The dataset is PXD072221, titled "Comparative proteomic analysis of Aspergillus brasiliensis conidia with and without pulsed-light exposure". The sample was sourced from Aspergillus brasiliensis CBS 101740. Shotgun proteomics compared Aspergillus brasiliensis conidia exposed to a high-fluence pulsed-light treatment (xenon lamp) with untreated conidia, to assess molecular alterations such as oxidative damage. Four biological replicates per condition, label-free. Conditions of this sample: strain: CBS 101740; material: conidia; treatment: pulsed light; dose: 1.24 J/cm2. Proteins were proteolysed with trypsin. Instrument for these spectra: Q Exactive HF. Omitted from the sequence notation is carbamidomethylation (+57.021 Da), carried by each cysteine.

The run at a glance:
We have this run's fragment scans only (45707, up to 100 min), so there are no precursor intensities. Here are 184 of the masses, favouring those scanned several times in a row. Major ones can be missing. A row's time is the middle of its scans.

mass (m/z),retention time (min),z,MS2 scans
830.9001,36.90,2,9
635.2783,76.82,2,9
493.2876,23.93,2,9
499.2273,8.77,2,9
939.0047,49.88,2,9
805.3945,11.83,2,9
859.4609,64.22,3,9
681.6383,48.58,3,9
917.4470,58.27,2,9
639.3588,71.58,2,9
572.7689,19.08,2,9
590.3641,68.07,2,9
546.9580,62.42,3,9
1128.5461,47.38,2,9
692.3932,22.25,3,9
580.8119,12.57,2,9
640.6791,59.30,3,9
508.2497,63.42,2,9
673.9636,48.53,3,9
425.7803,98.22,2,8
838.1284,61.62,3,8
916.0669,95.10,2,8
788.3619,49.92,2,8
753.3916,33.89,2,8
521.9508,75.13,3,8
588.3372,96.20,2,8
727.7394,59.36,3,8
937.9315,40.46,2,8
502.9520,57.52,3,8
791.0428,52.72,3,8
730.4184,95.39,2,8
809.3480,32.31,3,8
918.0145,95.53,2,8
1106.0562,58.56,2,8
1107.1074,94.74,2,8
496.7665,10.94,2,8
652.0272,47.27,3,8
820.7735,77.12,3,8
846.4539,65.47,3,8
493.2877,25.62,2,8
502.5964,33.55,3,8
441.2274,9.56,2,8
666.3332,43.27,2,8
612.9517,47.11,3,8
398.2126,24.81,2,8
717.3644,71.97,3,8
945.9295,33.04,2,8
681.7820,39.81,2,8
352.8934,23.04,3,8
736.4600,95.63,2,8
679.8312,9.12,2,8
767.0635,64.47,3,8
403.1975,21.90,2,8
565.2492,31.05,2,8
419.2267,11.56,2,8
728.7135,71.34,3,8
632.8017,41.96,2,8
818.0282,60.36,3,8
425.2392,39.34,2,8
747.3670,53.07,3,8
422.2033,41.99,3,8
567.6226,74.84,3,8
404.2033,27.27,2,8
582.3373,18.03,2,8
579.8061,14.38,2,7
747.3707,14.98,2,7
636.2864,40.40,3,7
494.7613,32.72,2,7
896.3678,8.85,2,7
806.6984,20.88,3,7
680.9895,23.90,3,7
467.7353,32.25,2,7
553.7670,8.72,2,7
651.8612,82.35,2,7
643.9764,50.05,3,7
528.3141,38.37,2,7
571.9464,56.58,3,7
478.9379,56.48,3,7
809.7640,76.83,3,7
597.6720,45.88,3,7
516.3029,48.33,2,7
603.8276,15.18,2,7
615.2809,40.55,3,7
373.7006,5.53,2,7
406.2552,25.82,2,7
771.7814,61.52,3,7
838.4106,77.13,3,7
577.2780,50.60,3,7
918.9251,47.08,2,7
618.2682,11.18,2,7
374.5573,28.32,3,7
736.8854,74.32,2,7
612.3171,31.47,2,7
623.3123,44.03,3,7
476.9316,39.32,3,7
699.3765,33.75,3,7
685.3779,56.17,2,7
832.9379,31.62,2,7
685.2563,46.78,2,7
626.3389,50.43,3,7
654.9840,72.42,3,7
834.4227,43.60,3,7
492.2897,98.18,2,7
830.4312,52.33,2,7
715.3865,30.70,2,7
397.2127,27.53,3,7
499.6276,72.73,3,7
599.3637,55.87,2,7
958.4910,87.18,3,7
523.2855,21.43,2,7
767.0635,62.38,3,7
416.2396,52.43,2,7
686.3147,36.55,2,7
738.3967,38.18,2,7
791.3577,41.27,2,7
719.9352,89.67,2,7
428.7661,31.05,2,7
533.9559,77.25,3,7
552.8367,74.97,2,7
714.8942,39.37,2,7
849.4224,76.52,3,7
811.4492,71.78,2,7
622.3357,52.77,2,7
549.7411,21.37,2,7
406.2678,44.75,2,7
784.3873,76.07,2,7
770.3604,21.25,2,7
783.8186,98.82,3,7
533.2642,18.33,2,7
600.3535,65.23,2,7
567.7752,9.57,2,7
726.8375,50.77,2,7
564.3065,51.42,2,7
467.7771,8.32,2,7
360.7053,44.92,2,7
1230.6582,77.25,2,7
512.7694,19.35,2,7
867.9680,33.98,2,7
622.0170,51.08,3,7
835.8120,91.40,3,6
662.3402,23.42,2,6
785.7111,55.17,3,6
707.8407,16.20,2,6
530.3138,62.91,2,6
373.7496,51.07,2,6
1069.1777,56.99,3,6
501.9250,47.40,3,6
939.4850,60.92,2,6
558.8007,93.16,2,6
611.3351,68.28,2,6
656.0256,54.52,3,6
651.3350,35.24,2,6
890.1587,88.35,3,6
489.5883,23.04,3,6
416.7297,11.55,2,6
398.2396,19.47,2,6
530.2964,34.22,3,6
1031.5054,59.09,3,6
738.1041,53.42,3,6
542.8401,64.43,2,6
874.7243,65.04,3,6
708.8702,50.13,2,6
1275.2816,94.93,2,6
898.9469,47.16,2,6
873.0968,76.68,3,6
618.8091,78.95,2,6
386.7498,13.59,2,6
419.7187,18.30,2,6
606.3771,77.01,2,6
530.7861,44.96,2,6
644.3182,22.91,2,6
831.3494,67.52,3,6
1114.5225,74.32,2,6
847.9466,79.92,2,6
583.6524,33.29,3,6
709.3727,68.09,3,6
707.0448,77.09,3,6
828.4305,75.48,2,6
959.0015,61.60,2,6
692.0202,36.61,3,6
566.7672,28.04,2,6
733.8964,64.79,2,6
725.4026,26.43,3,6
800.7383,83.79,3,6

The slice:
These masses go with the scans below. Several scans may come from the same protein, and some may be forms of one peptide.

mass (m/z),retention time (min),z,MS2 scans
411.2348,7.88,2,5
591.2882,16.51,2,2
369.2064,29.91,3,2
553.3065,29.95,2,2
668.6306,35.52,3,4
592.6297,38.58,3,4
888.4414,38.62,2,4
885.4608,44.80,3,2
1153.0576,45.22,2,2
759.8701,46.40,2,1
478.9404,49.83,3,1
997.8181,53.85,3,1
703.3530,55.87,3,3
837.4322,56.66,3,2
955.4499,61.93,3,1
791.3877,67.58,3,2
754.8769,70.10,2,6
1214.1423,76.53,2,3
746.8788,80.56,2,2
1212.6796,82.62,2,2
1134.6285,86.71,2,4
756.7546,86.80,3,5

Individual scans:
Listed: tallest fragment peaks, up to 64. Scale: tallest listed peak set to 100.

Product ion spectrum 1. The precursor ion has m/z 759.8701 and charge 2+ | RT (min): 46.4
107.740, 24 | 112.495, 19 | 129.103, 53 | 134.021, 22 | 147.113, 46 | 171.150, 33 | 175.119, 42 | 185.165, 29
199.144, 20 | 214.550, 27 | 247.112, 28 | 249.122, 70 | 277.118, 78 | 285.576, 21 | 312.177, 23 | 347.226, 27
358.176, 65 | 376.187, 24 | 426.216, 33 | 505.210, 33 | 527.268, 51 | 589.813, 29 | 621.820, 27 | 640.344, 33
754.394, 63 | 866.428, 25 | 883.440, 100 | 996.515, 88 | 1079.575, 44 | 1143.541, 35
Interpreted peaks:
ion	m/z
y1 +R	175.119
y2 +H	312.177
y3 +N	426.216
y4 +T	527.268
y5 +L	640.344
y6 +N	754.394
y7 +E	883.440
y8 +L	996.515
y9 +M(ox)	1143.541
y10++ +V	621.820
b2 +EF	277.118
b3 +V	376.187
y7-NH3	866.428
y10-CH4SO++	589.813
b3-H2O	358.176
b4-H2O	505.210
a2	249.122
int. VM(ox)	247.112
Hits:
* EFVM(ox)LENLTNHR - 0.99
Source protein: LTD domain-containing protein (ASPBRDRAFT_61553, A0A1L9V2F2)

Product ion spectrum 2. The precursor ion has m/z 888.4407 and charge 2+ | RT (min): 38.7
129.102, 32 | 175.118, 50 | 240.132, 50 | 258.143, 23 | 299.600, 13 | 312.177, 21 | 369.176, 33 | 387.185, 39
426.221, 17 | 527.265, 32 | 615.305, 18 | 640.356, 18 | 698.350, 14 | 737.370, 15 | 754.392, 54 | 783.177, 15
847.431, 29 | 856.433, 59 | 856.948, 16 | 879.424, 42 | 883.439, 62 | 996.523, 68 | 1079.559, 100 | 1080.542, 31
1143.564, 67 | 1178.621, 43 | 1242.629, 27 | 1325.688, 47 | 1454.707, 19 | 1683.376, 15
Compared with scan 1, the neutral mass is about 257.14 Da heavier. The peaks in common include that scan's y2, y3, y4, y5, y6, y7, y8 and y9.
Interpreted peaks:
ion	m/z
y1 +R	175.118
y2 +H	312.177
y3 +N	426.221
y4 +T	527.265
y5 +L	640.356
y6 +N	754.392
y7 +E	883.439
y8 +L	996.523
y9 +M(ox)	1143.564
y10 +V	1242.629
b2 +EK	258.143
b3 +E	387.185
y6-NH3	737.370
y9-CH4SO	1079.559
y10-CH4SO	1178.621
y11-CH4SO	1325.688
b2-H2O	240.132
b3-H2O	369.176
b5-H2O	615.305
precursor-H2O++	879.424
Hits:
* EKEFVM(ox)LENLTNHR - 0.99
Source protein: LTD domain-containing protein (ASPBRDRAFT_61553, A0A1L9V2F2)

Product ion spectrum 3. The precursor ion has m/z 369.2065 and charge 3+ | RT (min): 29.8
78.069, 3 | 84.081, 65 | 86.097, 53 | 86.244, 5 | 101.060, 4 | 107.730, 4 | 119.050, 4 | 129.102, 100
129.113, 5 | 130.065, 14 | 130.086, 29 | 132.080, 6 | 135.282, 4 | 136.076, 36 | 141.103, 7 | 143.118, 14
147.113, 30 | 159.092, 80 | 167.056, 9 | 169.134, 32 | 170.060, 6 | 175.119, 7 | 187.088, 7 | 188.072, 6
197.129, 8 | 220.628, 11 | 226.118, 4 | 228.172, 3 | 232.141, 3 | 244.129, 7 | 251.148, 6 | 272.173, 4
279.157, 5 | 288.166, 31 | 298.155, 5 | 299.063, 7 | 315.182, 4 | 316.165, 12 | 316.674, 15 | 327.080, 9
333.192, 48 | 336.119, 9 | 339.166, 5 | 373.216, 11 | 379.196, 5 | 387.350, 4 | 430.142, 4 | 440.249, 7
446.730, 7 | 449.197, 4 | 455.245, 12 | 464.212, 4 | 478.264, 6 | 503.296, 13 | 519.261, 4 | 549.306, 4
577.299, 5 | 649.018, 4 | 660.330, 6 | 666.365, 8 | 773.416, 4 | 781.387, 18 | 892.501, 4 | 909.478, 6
Interpreted peaks:
ion	m/z
y1 +K	147.113
y2 +W	333.192
y4 +GI	503.296
y5 +Y	666.365
y6 +D	781.387
y7 +K	909.478
y7++	455.245
b2 +PV	197.129
b4 +KD	440.249
b4++	220.628
b6 +YG	660.330
b7 +I	773.416
y1-H2O	129.102
y1-NH3	130.086
y2-H2O	315.182
y2-NH3	316.165
y7-NH3++	446.730
a2	169.134
int. VK	228.172
int. KD	244.129
int. DYG	336.119
int. KDYG	464.212
immonium K-NH3	84.081
immonium L/I	86.097
immonium Y	136.076
immonium W	159.092
Hits:
* PVKDYGIWK - 0.99
Source protein: LTD domain-containing protein (ASPBRDRAFT_61553, A0A1L9V2F2)

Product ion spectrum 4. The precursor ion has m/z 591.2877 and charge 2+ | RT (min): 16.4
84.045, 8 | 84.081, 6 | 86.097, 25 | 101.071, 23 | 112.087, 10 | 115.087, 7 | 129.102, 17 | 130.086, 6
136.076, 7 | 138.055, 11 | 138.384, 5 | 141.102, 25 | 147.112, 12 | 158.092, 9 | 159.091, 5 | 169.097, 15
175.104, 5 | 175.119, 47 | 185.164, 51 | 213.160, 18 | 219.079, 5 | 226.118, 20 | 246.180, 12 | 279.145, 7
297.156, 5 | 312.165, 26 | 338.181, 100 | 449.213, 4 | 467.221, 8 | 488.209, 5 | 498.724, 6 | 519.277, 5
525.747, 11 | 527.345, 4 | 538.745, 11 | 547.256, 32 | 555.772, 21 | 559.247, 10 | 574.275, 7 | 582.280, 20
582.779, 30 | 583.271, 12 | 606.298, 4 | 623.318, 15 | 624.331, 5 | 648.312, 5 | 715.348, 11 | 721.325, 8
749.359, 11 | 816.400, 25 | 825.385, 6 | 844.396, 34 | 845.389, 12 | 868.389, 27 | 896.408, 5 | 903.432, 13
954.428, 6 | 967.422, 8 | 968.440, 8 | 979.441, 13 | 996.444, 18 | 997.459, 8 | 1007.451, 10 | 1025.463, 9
Interpreted peaks:
ion	m/z
y1 +R	175.119
y2 +Y	338.181
y3 +E	467.221
y4 +R	623.318
y4++	312.165
y8++	555.772
b2 +AP	169.097
b3 +Q	297.156
b5 +FD	559.247
b6 +R	715.348
b7 +E	844.396
b8 +Y	1007.451
y1-NH3	158.092
y3-H2O	449.213
y4-NH3	606.298
y5-NH3	721.325
y6-NH3	868.389
y7-NH3	996.444
y7-NH3++	498.724
y8-NH3++	547.256
b3-H2O	279.145
a2	141.102
a7	816.400
precursor-H2O++	582.280
precursor-NH3++	582.779
int. PQ	226.118
int. PQFD	488.209
immonium E-H2O	84.045
immonium Q	101.071
immonium R-NH3	112.087
immonium Y	136.076
Hits:
* APQFDREYR - 0.99
Source protein: LTD domain-containing protein (ASPBRDRAFT_61553, A0A1L9V2F2)

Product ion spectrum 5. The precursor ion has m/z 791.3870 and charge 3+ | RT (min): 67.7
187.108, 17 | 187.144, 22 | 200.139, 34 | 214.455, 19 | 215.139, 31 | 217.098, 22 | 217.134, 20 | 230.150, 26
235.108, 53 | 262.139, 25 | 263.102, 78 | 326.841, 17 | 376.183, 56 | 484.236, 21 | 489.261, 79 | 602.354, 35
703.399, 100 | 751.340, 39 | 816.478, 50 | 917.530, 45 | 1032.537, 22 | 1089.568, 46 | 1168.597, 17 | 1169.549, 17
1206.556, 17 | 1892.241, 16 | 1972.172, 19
Interpreted peaks:
ion	m/z
y2 +DK	262.139
y3 +N	376.183
y4 +L	489.261
y5 +L	602.354
y6 +T	703.399
y7 +I	816.478
y8 +T	917.530
y9 +D	1032.537
y10 +G	1089.568
b2 +FD	263.102
b6	751.340
b10	1169.549
a2	235.108
int. TI-CO	187.144
int. TI	215.139
int. TK	230.150
Hits:
* FDVTKCPFSSNGDTITLLNDK - 0.99
Source protein: LTD domain-containing protein (ASPBRDRAFT_61553, A0A1L9V2F2)

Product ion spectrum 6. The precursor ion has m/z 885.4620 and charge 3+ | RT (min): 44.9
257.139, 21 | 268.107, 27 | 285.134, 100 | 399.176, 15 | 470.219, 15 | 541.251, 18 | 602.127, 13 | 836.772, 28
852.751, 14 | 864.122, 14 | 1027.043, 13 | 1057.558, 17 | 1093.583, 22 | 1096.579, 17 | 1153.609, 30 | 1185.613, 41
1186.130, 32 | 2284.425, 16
Interpreted peaks:
ion	m/z
y19++	1057.558
y22++ +NAA	1185.613
b2 +FH	285.134
b3 +N	399.176
b4 +A	470.219
b5 +A	541.251
a2	257.139
precursor-CH4SO+++	864.122
Hits:
* FHNAAGQVQELPRDAVLDSLAM(ox)KK - 0.60
Source protein: LTD domain-containing protein (ASPBRDRAFT_61553, A0A1L9V2F2), if the peptide is right

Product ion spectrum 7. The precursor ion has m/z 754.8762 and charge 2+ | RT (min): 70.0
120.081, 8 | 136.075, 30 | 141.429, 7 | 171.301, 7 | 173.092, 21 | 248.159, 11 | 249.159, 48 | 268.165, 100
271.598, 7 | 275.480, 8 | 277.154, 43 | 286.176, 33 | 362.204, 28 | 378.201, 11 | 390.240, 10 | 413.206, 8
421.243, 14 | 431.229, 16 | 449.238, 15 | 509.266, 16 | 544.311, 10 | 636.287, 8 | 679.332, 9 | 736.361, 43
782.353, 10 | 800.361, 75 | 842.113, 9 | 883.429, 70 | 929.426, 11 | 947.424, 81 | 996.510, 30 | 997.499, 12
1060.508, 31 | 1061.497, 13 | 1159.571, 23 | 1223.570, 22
Interpreted peaks:
ion	m/z
y2 +TK	248.159
y3 +N	362.204
y4 +F	509.266
y7 +GSM(ox)	800.361
y8 +F	947.424
y9 +L	1060.508
y10 +Y	1223.570
b2 +AT	173.092
b3 +I	286.176
b4 +Y	449.238
y7-CH4SO	736.361
y7-H2O	782.353
y8-CH4SO	883.429
y8-H2O	929.426
y9-CH4SO	996.510
y10-CH4SO	1159.571
b3-H2O	268.165
b4-H2O	431.229
b5-H2O	544.311
a4	421.243
int. IY-CO	249.159
int. IY	277.154
int. TIY	378.201
int. IYL	390.240
immonium F	120.081
immonium Y	136.075
Hits:
* ATIYLFGSM(ox)FNTK - 0.99
Source protein: LTD domain-containing protein (ASPBRDRAFT_61553, A0A1L9V2F2)

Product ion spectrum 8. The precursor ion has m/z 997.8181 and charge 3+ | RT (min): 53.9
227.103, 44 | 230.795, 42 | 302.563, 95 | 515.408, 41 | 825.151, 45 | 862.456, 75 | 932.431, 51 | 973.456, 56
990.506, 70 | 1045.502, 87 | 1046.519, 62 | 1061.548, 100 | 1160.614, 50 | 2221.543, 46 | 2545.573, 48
Interpreted peaks:
ion	m/z
y7	862.456
y8 +Q	990.506
y9 +A	1061.548
y10 +V	1160.614
y17++	973.456
b8	932.431
b9 +L	1045.502
Hits:
* KTEEVSEELPEVDEESVAQLSEETRK isolated at M+1 - 0.60
Source protein: Uncharacterized protein (ASPBRDRAFT_134507, A0A1L9U8C5), if the peptide is right

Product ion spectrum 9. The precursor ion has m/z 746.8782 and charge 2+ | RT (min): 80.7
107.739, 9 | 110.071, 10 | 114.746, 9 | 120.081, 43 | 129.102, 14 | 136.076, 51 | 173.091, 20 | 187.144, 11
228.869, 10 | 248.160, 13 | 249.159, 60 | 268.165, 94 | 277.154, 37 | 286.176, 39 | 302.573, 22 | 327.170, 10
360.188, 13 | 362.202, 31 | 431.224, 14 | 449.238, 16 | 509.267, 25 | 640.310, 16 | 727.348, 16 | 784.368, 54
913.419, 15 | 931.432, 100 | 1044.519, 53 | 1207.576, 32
Against scan 7, this peptide measures about 16.00 Da lighter. The peaks in common include scan 7's b2, b3, b4, y2, y3 and y4. Shifted by that mass: scan 7's y7 to 784.368, y8 to 931.432, y9 to 1044.519, y10 to 1207.576.
Interpreted peaks:
ion	m/z
y2 +TK	248.160
y3 +N	362.202
y4 +F	509.267
y5 +M	640.310
y6 +S	727.348
y7 +G	784.368
y8 +F	931.432
y9 +L	1044.519
y10 +Y	1207.576
b2 +AT	173.091
b3 +I	286.176
b4 +Y	449.238
y1-H2O	129.102
y8-H2O	913.419
b3-H2O	268.165
b4-H2O	431.224
int. IY-CO	249.159
int. IY	277.154
immonium F	120.081
immonium Y	136.076
Hits:
* ATIYLFGSMFNTK - 0.99
Source protein: LTD domain-containing protein (ASPBRDRAFT_61553, A0A1L9V2F2)

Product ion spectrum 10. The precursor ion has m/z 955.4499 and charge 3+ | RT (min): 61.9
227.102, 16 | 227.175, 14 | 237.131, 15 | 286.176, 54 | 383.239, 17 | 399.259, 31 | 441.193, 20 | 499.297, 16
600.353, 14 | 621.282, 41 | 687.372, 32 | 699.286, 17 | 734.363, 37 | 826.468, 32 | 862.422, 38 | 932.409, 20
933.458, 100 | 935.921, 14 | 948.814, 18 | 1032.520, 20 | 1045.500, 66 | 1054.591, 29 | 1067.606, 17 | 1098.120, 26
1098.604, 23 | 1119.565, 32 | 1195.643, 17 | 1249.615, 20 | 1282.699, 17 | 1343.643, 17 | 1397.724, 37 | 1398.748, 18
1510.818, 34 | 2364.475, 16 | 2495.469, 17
Interpreted peaks:
ion	m/z
y5	621.282
y6 +L	734.363
y7 +Q	862.422
y8 +A	933.458
y9 +V	1032.520
y10 +S	1119.565
b8	932.409
b9 +L	1045.500
int. PEVD	441.193
Hits:
* KTEEVSEELPEVDEESVAQLSEETR isolated at M+2 - 0.90
Source protein: Uncharacterized protein (ASPBRDRAFT_134507, A0A1L9U8C5)

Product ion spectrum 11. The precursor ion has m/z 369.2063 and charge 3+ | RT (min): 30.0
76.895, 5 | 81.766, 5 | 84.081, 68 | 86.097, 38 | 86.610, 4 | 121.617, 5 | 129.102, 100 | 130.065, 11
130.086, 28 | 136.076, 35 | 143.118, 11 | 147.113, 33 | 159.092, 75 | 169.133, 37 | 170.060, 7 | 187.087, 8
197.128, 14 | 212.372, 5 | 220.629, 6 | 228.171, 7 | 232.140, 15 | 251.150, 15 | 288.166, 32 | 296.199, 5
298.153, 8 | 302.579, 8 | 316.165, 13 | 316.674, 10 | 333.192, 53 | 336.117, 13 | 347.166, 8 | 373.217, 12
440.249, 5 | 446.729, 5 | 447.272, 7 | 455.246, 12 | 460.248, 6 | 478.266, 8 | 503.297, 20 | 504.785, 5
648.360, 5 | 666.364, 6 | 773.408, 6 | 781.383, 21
Same precursor as scan 3 and at about the same time. The peaks in common include scan 3's b4++, b7, y1, y2, y4, y5, y6 and y7++.
Interpreted peaks:
ion	m/z
y1 +K	147.113
y2 +W	333.192
y4 +GI	503.297
y5 +Y	666.364
y6 +D	781.383
y7++ +K	455.246
y8++ +V	504.785
b2 +PV	197.128
b4 +KD	440.249
b4++	220.629
b7 +YGI	773.408
y1-H2O	129.102
y1-NH3	130.086
y2-NH3	316.165
y7-NH3++	446.729
a2	169.133
int. VK	228.171
int. DYG	336.117
immonium K-NH3	84.081
immonium L/I	86.097
immonium Y	136.076
immonium W	159.092
Hits:
* PVKDYGIWK - 0.99
Source protein: LTD domain-containing protein (ASPBRDRAFT_61553, A0A1L9V2F2)

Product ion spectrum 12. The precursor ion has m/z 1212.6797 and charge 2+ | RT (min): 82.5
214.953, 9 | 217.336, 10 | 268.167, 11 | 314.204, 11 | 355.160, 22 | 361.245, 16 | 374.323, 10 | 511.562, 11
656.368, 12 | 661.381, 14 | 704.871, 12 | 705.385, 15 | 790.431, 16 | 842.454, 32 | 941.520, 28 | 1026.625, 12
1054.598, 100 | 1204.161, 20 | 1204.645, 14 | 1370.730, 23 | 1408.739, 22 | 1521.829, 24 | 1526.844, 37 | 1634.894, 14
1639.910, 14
Interpreted peaks:
ion	m/z
y3 +TIK	361.245
y6 +NSV	661.381
y7 +E	790.431
y12	1370.730
b7	842.454
b8 +V	941.520
b9 +L	1054.598
b12 +PQE	1408.739
b12++	704.871
b13 +I	1521.829
b14 +I	1634.894
precursor-NH3++	1204.161
int. VTI	314.204
int. PQE	355.160
Hits:
* RVVTWAD(me)VLPQEIIENSVTIK - 0.25
* R(me)VVTWADVLPQEIIENSVTIK - 0.15
Source protein: LTD domain-containing protein (ASPBRDRAFT_61553, A0A1L9V2F2), if the peptide is right

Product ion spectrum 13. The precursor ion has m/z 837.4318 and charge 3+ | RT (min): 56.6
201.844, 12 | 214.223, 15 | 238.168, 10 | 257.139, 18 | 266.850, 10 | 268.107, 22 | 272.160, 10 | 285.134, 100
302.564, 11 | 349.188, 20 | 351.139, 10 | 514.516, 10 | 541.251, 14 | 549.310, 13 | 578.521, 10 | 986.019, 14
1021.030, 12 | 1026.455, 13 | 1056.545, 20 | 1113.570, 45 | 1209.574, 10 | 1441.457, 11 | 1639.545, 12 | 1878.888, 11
Interpreted peaks:
ion	m/z
y3 +AMK	349.188
y5 +SL	549.310
y19++	1021.030
y20++ +A	1056.545
y21++ +N	1113.570
b2 +FH	285.134
b5 +NAA	541.251
a2	257.139
int. SLA	272.160
Hits:
* FHNAAGQVQELPRDAVLDSLAMK - 0.90
Source protein: LTD domain-containing protein (ASPBRDRAFT_61553, A0A1L9V2F2)

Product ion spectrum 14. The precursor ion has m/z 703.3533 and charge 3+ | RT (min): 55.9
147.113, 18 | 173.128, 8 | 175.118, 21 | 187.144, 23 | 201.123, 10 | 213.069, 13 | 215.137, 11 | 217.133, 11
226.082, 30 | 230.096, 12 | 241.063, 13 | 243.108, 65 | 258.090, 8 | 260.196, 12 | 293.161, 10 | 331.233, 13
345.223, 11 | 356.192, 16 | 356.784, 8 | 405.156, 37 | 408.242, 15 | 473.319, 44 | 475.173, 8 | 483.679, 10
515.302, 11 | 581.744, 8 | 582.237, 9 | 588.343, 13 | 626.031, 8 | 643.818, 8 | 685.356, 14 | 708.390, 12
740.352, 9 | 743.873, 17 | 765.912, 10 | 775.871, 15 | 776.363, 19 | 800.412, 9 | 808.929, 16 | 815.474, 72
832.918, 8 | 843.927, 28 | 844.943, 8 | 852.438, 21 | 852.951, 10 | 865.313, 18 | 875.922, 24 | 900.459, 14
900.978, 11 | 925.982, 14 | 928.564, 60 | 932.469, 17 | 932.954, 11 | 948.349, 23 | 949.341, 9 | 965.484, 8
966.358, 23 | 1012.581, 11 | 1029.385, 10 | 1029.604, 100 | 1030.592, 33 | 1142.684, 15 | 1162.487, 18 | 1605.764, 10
Interpreted peaks:
ion	m/z
y1 +R	175.118
y3 +GL	345.223
y4 +K	473.319
y5 +D	588.343
y7 +LN	815.474
y7++	408.242
y8 +L	928.564
y9 +T	1029.604
y9++	515.302
y10 +I	1142.684
y13++ +GDT	708.390
y15++ +SN	808.929
y16++ +S	852.438
y17++ +F	925.982
b2 +CP	258.090
b3 +F	405.156
b8	865.313
b9 +T	966.358
y6-NH3	685.356
y9-NH3	1012.581
y15-NH3++	800.412
y16-NH3++	843.927
b9-H2O	948.349
b9-NH3	949.341
b11-H2O	1162.487
a2	230.096
int. TI-CO	187.144
int. TI	215.137
Hits:
* CPFSSNGDTITLLNDKGLR - 0.98
Source protein: LTD domain-containing protein (ASPBRDRAFT_61553, A0A1L9V2F2)

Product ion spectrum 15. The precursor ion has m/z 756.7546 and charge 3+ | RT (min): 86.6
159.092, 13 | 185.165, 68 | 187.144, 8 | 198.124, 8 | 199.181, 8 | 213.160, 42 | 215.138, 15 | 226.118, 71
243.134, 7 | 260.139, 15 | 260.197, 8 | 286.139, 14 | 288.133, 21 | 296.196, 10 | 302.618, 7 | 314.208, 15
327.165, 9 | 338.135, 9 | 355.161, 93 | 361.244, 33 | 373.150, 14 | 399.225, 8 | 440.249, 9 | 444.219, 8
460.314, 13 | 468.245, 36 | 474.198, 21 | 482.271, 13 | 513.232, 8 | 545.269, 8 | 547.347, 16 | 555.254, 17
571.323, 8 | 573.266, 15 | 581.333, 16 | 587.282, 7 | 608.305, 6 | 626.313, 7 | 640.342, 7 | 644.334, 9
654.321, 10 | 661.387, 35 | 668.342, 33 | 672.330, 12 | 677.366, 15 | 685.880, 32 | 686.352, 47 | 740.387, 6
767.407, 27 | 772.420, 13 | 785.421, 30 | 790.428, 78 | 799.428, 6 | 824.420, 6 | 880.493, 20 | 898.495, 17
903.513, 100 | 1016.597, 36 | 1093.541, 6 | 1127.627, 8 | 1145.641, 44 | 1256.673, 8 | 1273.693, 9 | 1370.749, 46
Interpreted peaks: no ion series assigned
Hits: unknown

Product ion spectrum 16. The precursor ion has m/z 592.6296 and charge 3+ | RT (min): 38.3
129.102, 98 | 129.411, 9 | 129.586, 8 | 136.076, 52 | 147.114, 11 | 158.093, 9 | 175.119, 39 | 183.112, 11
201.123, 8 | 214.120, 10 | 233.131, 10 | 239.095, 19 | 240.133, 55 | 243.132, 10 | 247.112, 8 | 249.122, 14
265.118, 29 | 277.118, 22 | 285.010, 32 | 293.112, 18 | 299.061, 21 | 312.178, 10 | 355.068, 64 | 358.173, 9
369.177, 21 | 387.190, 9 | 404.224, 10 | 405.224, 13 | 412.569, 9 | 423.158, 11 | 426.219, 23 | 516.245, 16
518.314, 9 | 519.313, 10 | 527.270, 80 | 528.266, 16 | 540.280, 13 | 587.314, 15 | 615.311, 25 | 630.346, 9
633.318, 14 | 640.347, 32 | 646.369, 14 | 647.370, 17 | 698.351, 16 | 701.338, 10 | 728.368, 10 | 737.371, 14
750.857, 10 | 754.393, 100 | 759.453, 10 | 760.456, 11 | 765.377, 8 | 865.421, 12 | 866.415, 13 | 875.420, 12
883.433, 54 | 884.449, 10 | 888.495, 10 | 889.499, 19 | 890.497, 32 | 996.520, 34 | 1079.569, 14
The same neutral mass as scan 2, at another charge and at about the same time. The peaks in common include that scan's y1, y2, y3, y4, y5, y6, y7 and y8.
Interpreted peaks:
ion	m/z
y1 +R	175.119
y2 +H	312.178
y3 +N	426.219
y4 +T	527.270
y5 +L	640.347
y6 +N	754.393
y7 +E	883.433
y8 +L	996.520
b3 +EKE	387.190
b5 +FV	633.318
y1-NH3	158.093
y6-NH3	737.371
y7-H2O	865.421
y7-NH3	866.415
y12-H2O++	750.857
b2-H2O	240.133
b3-H2O	369.177
b4-H2O	516.245
b5-H2O	615.311
b7-H2O	875.420
int. LE	243.132
int. VM(ox)	247.112
int. EF-CO	249.122
int. EF	277.118
Hits:
* EKEFVM(ox)LENLTNHR - 0.99
Source protein: LTD domain-containing protein (ASPBRDRAFT_61553, A0A1L9V2F2)

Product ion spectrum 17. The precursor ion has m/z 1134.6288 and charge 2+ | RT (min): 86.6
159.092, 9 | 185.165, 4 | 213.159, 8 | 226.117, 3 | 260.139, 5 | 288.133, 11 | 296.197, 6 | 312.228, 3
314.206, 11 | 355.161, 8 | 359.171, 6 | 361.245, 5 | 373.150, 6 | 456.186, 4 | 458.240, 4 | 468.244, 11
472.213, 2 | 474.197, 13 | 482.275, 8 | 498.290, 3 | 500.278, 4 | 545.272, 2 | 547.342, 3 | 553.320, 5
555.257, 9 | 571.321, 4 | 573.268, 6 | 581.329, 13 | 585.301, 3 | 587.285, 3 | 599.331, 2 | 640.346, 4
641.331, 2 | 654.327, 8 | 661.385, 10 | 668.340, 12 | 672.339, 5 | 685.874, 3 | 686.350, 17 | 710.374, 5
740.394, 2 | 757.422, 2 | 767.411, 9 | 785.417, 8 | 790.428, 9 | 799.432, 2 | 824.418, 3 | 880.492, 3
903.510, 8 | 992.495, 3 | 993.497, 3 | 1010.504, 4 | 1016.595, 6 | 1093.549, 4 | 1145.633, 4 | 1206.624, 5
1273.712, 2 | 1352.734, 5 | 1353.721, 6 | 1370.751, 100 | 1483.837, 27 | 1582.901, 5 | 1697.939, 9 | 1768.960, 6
Interpreted peaks: no ion series assigned
Hits: unidentified

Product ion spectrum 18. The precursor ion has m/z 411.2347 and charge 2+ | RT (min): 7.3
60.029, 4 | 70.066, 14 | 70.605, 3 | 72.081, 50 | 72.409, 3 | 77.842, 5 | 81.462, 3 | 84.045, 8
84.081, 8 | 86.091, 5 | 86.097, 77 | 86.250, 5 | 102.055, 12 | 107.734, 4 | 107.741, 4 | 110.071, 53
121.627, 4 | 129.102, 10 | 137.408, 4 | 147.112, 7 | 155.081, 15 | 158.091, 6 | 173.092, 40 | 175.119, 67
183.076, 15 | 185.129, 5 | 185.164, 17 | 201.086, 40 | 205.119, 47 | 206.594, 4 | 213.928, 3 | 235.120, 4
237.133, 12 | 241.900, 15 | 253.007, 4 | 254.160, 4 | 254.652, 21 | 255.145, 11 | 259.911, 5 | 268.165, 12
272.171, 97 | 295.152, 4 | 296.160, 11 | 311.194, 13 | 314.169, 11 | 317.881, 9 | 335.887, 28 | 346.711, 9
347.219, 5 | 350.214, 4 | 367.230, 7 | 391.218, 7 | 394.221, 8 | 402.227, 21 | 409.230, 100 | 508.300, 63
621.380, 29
Interpreted peaks:
ion	m/z
y1 +R	175.119
y2 +P	272.171
y3 +H	409.230
y4 +V	508.300
y4++	254.652
y5 +L	621.380
y5++	311.194
y6++ +A	346.711
b2 +EA	201.086
b3 +L	314.169
y1-NH3	158.091
y2-H2O	254.160
y2-NH3	255.145
y3-H2O	391.218
b2-H2O	183.076
b3-H2O	296.160
a1	102.055
a2	173.092
precursor-H2O++	402.227
int. AL	185.129
int. HP	235.120
int. VH	237.133
immonium P	70.066
immonium V	72.081
immonium E-H2O	84.045
immonium L/I	86.097
immonium H	110.071
Hits:
* EALVHPR - 0.99
Source protein: LTD domain-containing protein (ASPBRDRAFT_61553, A0A1L9V2F2)

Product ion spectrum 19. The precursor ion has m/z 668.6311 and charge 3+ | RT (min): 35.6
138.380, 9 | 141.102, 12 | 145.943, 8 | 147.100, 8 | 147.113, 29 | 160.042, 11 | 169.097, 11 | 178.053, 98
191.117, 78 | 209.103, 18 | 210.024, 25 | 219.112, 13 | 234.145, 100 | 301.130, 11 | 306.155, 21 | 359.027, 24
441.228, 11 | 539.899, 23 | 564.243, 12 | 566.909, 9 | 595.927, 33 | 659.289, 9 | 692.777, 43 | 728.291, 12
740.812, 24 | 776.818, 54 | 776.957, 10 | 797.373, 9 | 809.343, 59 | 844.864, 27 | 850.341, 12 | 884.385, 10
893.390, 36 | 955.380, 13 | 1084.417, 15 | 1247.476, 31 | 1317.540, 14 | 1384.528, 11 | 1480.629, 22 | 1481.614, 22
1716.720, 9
Interpreted peaks:
ion	m/z
y1 +K	147.113
y2 +S	234.145
y6	797.373
y10	1317.540
y10++	659.289
y11 +Y	1480.629
y11++	740.812
y12++ +H	809.343
y13++ +A	844.864
y14++ +P	893.390
y14+++	595.927
b2 +AF	219.112
y14-H2O++	884.385
a2	191.117
int. PA-CO	141.102
int. PA	169.097
int. AH	209.103
int. HY	301.130
int. PAH	306.155
int. EDRY	564.243
Hits:
* AFPAHYEFEDRYEDSK - 0.99
Source protein: LTD domain-containing protein (ASPBRDRAFT_61553, A0A1L9V2F2)

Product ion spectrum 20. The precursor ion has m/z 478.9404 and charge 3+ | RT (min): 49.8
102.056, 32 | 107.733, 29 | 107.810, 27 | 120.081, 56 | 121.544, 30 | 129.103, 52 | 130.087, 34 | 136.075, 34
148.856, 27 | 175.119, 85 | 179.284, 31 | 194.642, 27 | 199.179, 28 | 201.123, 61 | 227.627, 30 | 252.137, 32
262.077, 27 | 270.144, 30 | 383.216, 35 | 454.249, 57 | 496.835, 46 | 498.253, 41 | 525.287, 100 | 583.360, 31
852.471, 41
Interpreted peaks:
ion	m/z
y1 +R	175.119
y3 +AH	383.216
y4 +A	454.249
y4++	227.627
y5 +A	525.287
y8 +DLV	852.471
b2 +LS	201.123
int. PAT	270.144
int. PATLD	498.253
Hits:
* LSPATLDLVAAAHR - 0.90
Source protein: Nuclear pore complex protein An-Nup82 (ASPBRDRAFT_47943, A0A1L9U768)

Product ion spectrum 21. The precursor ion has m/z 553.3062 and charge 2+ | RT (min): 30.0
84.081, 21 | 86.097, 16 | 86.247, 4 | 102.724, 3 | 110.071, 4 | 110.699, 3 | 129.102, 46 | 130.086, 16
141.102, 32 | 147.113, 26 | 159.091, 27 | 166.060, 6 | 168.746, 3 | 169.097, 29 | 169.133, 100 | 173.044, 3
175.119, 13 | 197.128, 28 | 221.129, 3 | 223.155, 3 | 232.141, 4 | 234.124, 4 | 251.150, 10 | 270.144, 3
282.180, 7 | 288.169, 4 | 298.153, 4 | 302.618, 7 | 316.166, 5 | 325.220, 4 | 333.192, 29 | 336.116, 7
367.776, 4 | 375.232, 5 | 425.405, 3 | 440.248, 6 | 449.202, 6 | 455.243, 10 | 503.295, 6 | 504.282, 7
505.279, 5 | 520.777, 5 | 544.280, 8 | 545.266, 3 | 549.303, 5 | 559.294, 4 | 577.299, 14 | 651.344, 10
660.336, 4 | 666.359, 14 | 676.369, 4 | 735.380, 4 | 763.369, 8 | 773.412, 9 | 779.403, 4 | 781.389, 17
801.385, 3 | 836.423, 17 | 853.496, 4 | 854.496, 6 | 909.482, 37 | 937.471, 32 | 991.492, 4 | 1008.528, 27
The same neutral mass as scan 3, in a different charge state and at about the same time. Recurring here: that scan's b7, y1, y2, y4, y5, y6, y7 and y7++.
Interpreted peaks:
ion	m/z
y1 +K	147.113
y2 +W	333.192
y4 +GI	503.295
y5 +Y	666.359
y6 +D	781.389
y7 +K	909.482
y7++	455.243
b2 +PV	197.128
b3 +K	325.220
b4 +D	440.248
b6 +YG	660.336
b7 +I	773.412
y1-H2O	129.102
y1-NH3	130.086
y2-NH3	316.166
y6-H2O	763.369
a2	169.133
int. DYG	336.116
int. DYGI	449.202
immonium K-NH3	84.081
immonium L/I	86.097
immonium W	159.091
Hits:
* PVKDYGIWK - 0.99
Source protein: LTD domain-containing protein (ASPBRDRAFT_61553, A0A1L9V2F2)

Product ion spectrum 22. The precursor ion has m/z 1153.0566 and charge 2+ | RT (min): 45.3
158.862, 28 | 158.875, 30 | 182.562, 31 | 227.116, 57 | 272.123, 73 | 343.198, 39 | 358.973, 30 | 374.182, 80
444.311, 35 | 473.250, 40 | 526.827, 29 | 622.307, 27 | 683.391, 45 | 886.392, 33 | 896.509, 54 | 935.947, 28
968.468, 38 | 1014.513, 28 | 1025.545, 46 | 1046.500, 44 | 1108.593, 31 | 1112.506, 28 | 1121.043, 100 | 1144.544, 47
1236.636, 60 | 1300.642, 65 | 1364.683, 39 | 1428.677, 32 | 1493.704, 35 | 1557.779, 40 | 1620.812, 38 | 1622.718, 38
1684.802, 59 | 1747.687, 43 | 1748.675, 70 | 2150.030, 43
Interpreted peaks:
ion	m/z
y2 +AH	227.116
y3 +F	374.182
y4 +V	473.250
y6 +PI	683.391
y8 +GR	896.509
y9 +E	1025.545
y12 +GAM(ox)	1300.642
y16	1684.802
b3 +VDG	272.123
b16	1622.718
b21	2150.030
y10-CH4SO	1108.593
y16-CH4SO	1620.812
precursor-NH3++	1144.544
Hits:
* VDGVSYGAQQGAM(ox)EGRPIVFAH - 0.99
Source protein: LTD domain-containing protein (ASPBRDRAFT_61553, A0A1L9V2F2)

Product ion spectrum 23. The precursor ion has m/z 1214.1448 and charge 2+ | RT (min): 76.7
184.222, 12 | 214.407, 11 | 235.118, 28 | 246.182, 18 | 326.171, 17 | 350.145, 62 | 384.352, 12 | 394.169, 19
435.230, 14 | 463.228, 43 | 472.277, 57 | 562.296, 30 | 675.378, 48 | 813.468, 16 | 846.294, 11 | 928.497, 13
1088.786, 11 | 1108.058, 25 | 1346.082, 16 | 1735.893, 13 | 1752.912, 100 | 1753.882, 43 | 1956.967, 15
Interpreted peaks:
ion	m/z
y2 +VK	246.182
y4 +PE	472.277
y7 +VLE	813.468
y8 +D	928.497
y16	1752.912
y20++	1108.058
b5	562.296
b6 +I	675.378
y16-NH3	1735.893
int. PH	235.118
int. DIP	326.171
int. PHD	350.145
int. LPHD	463.228
Hits:
* VLPHDIPGTNNDIIDVLEPEVK - 0.90
Source protein: LTD domain-containing protein (ASPBRDRAFT_61553, A0A1L9V2F2)

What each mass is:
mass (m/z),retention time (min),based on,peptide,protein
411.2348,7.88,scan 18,EALVHPR,LTD domain-containing protein (A0A1L9V2F2)
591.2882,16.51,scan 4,APQFDREYR,LTD domain-containing protein (A0A1L9V2F2)
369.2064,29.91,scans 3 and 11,PVKDYGIWK,LTD domain-containing protein (A0A1L9V2F2)
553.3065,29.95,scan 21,PVKDYGIWK,LTD domain-containing protein (A0A1L9V2F2)
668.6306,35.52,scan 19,AFPAHYEFEDRYEDSK,LTD domain-containing protein (A0A1L9V2F2)
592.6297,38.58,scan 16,EKEFVM(ox)LENLTNHR,LTD domain-containing protein (A0A1L9V2F2)
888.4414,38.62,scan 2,EKEFVM(ox)LENLTNHR,LTD domain-containing protein (A0A1L9V2F2)
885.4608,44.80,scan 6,FHNAAGQVQELPRDAVLDSLAM(ox)KK (uncertain),"LTD domain-containing protein (A0A1L9V2F2), if the peptide is right"
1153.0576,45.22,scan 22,VDGVSYGAQQGAM(ox)EGRPIVFAH,LTD domain-containing protein (A0A1L9V2F2)
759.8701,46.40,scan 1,EFVM(ox)LENLTNHR,LTD domain-containing protein (A0A1L9V2F2)
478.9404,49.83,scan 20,LSPATLDLVAAAHR,Nuclear pore complex protein An-Nup82 (A0A1L9U768)
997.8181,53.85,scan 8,KTEEVSEELPEVDEESVAQLSEETRK isolated at M+1 (uncertain),"Uncharacterized protein (A0A1L9U8C5), if the peptide is right"
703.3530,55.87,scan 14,CPFSSNGDTITLLNDKGLR,LTD domain-containing protein (A0A1L9V2F2)
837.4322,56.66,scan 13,FHNAAGQVQELPRDAVLDSLAMK,LTD domain-containing protein (A0A1L9V2F2)
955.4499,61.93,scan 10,KTEEVSEELPEVDEESVAQLSEETR isolated at M+2,Uncharacterized protein (A0A1L9U8C5)
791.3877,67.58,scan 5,FDVTKCPFSSNGDTITLLNDK,LTD domain-containing protein (A0A1L9V2F2)
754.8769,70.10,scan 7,ATIYLFGSM(ox)FNTK,LTD domain-containing protein (A0A1L9V2F2)
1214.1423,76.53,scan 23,VLPHDIPGTNNDIIDVLEPEVK,LTD domain-containing protein (A0A1L9V2F2)
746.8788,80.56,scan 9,ATIYLFGSMFNTK,LTD domain-containing protein (A0A1L9V2F2)
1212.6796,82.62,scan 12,RVVTWAD(me)VLPQEIIENSVTIK (only a guess),"LTD domain-containing protein (A0A1L9V2F2), if the peptide is right"
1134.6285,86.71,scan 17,unlabelled,-
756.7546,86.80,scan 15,unlabelled,-

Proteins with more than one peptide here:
- Scans 1, 2, 3, 4, 5, 7, 9, 11, 13, 14, 16, 18, 19, 21, 22 and 23: 12 peptides of LTD domain-containing protein (ASPBRDRAFT_61553, A0A1L9V2F2). These scans cover residues 2-26, 42-50, 138-159, 166-178, 260-266, 272-285, 293-315 and 317-362 of its 362 residues. Scans 6 and 12 may belong here too.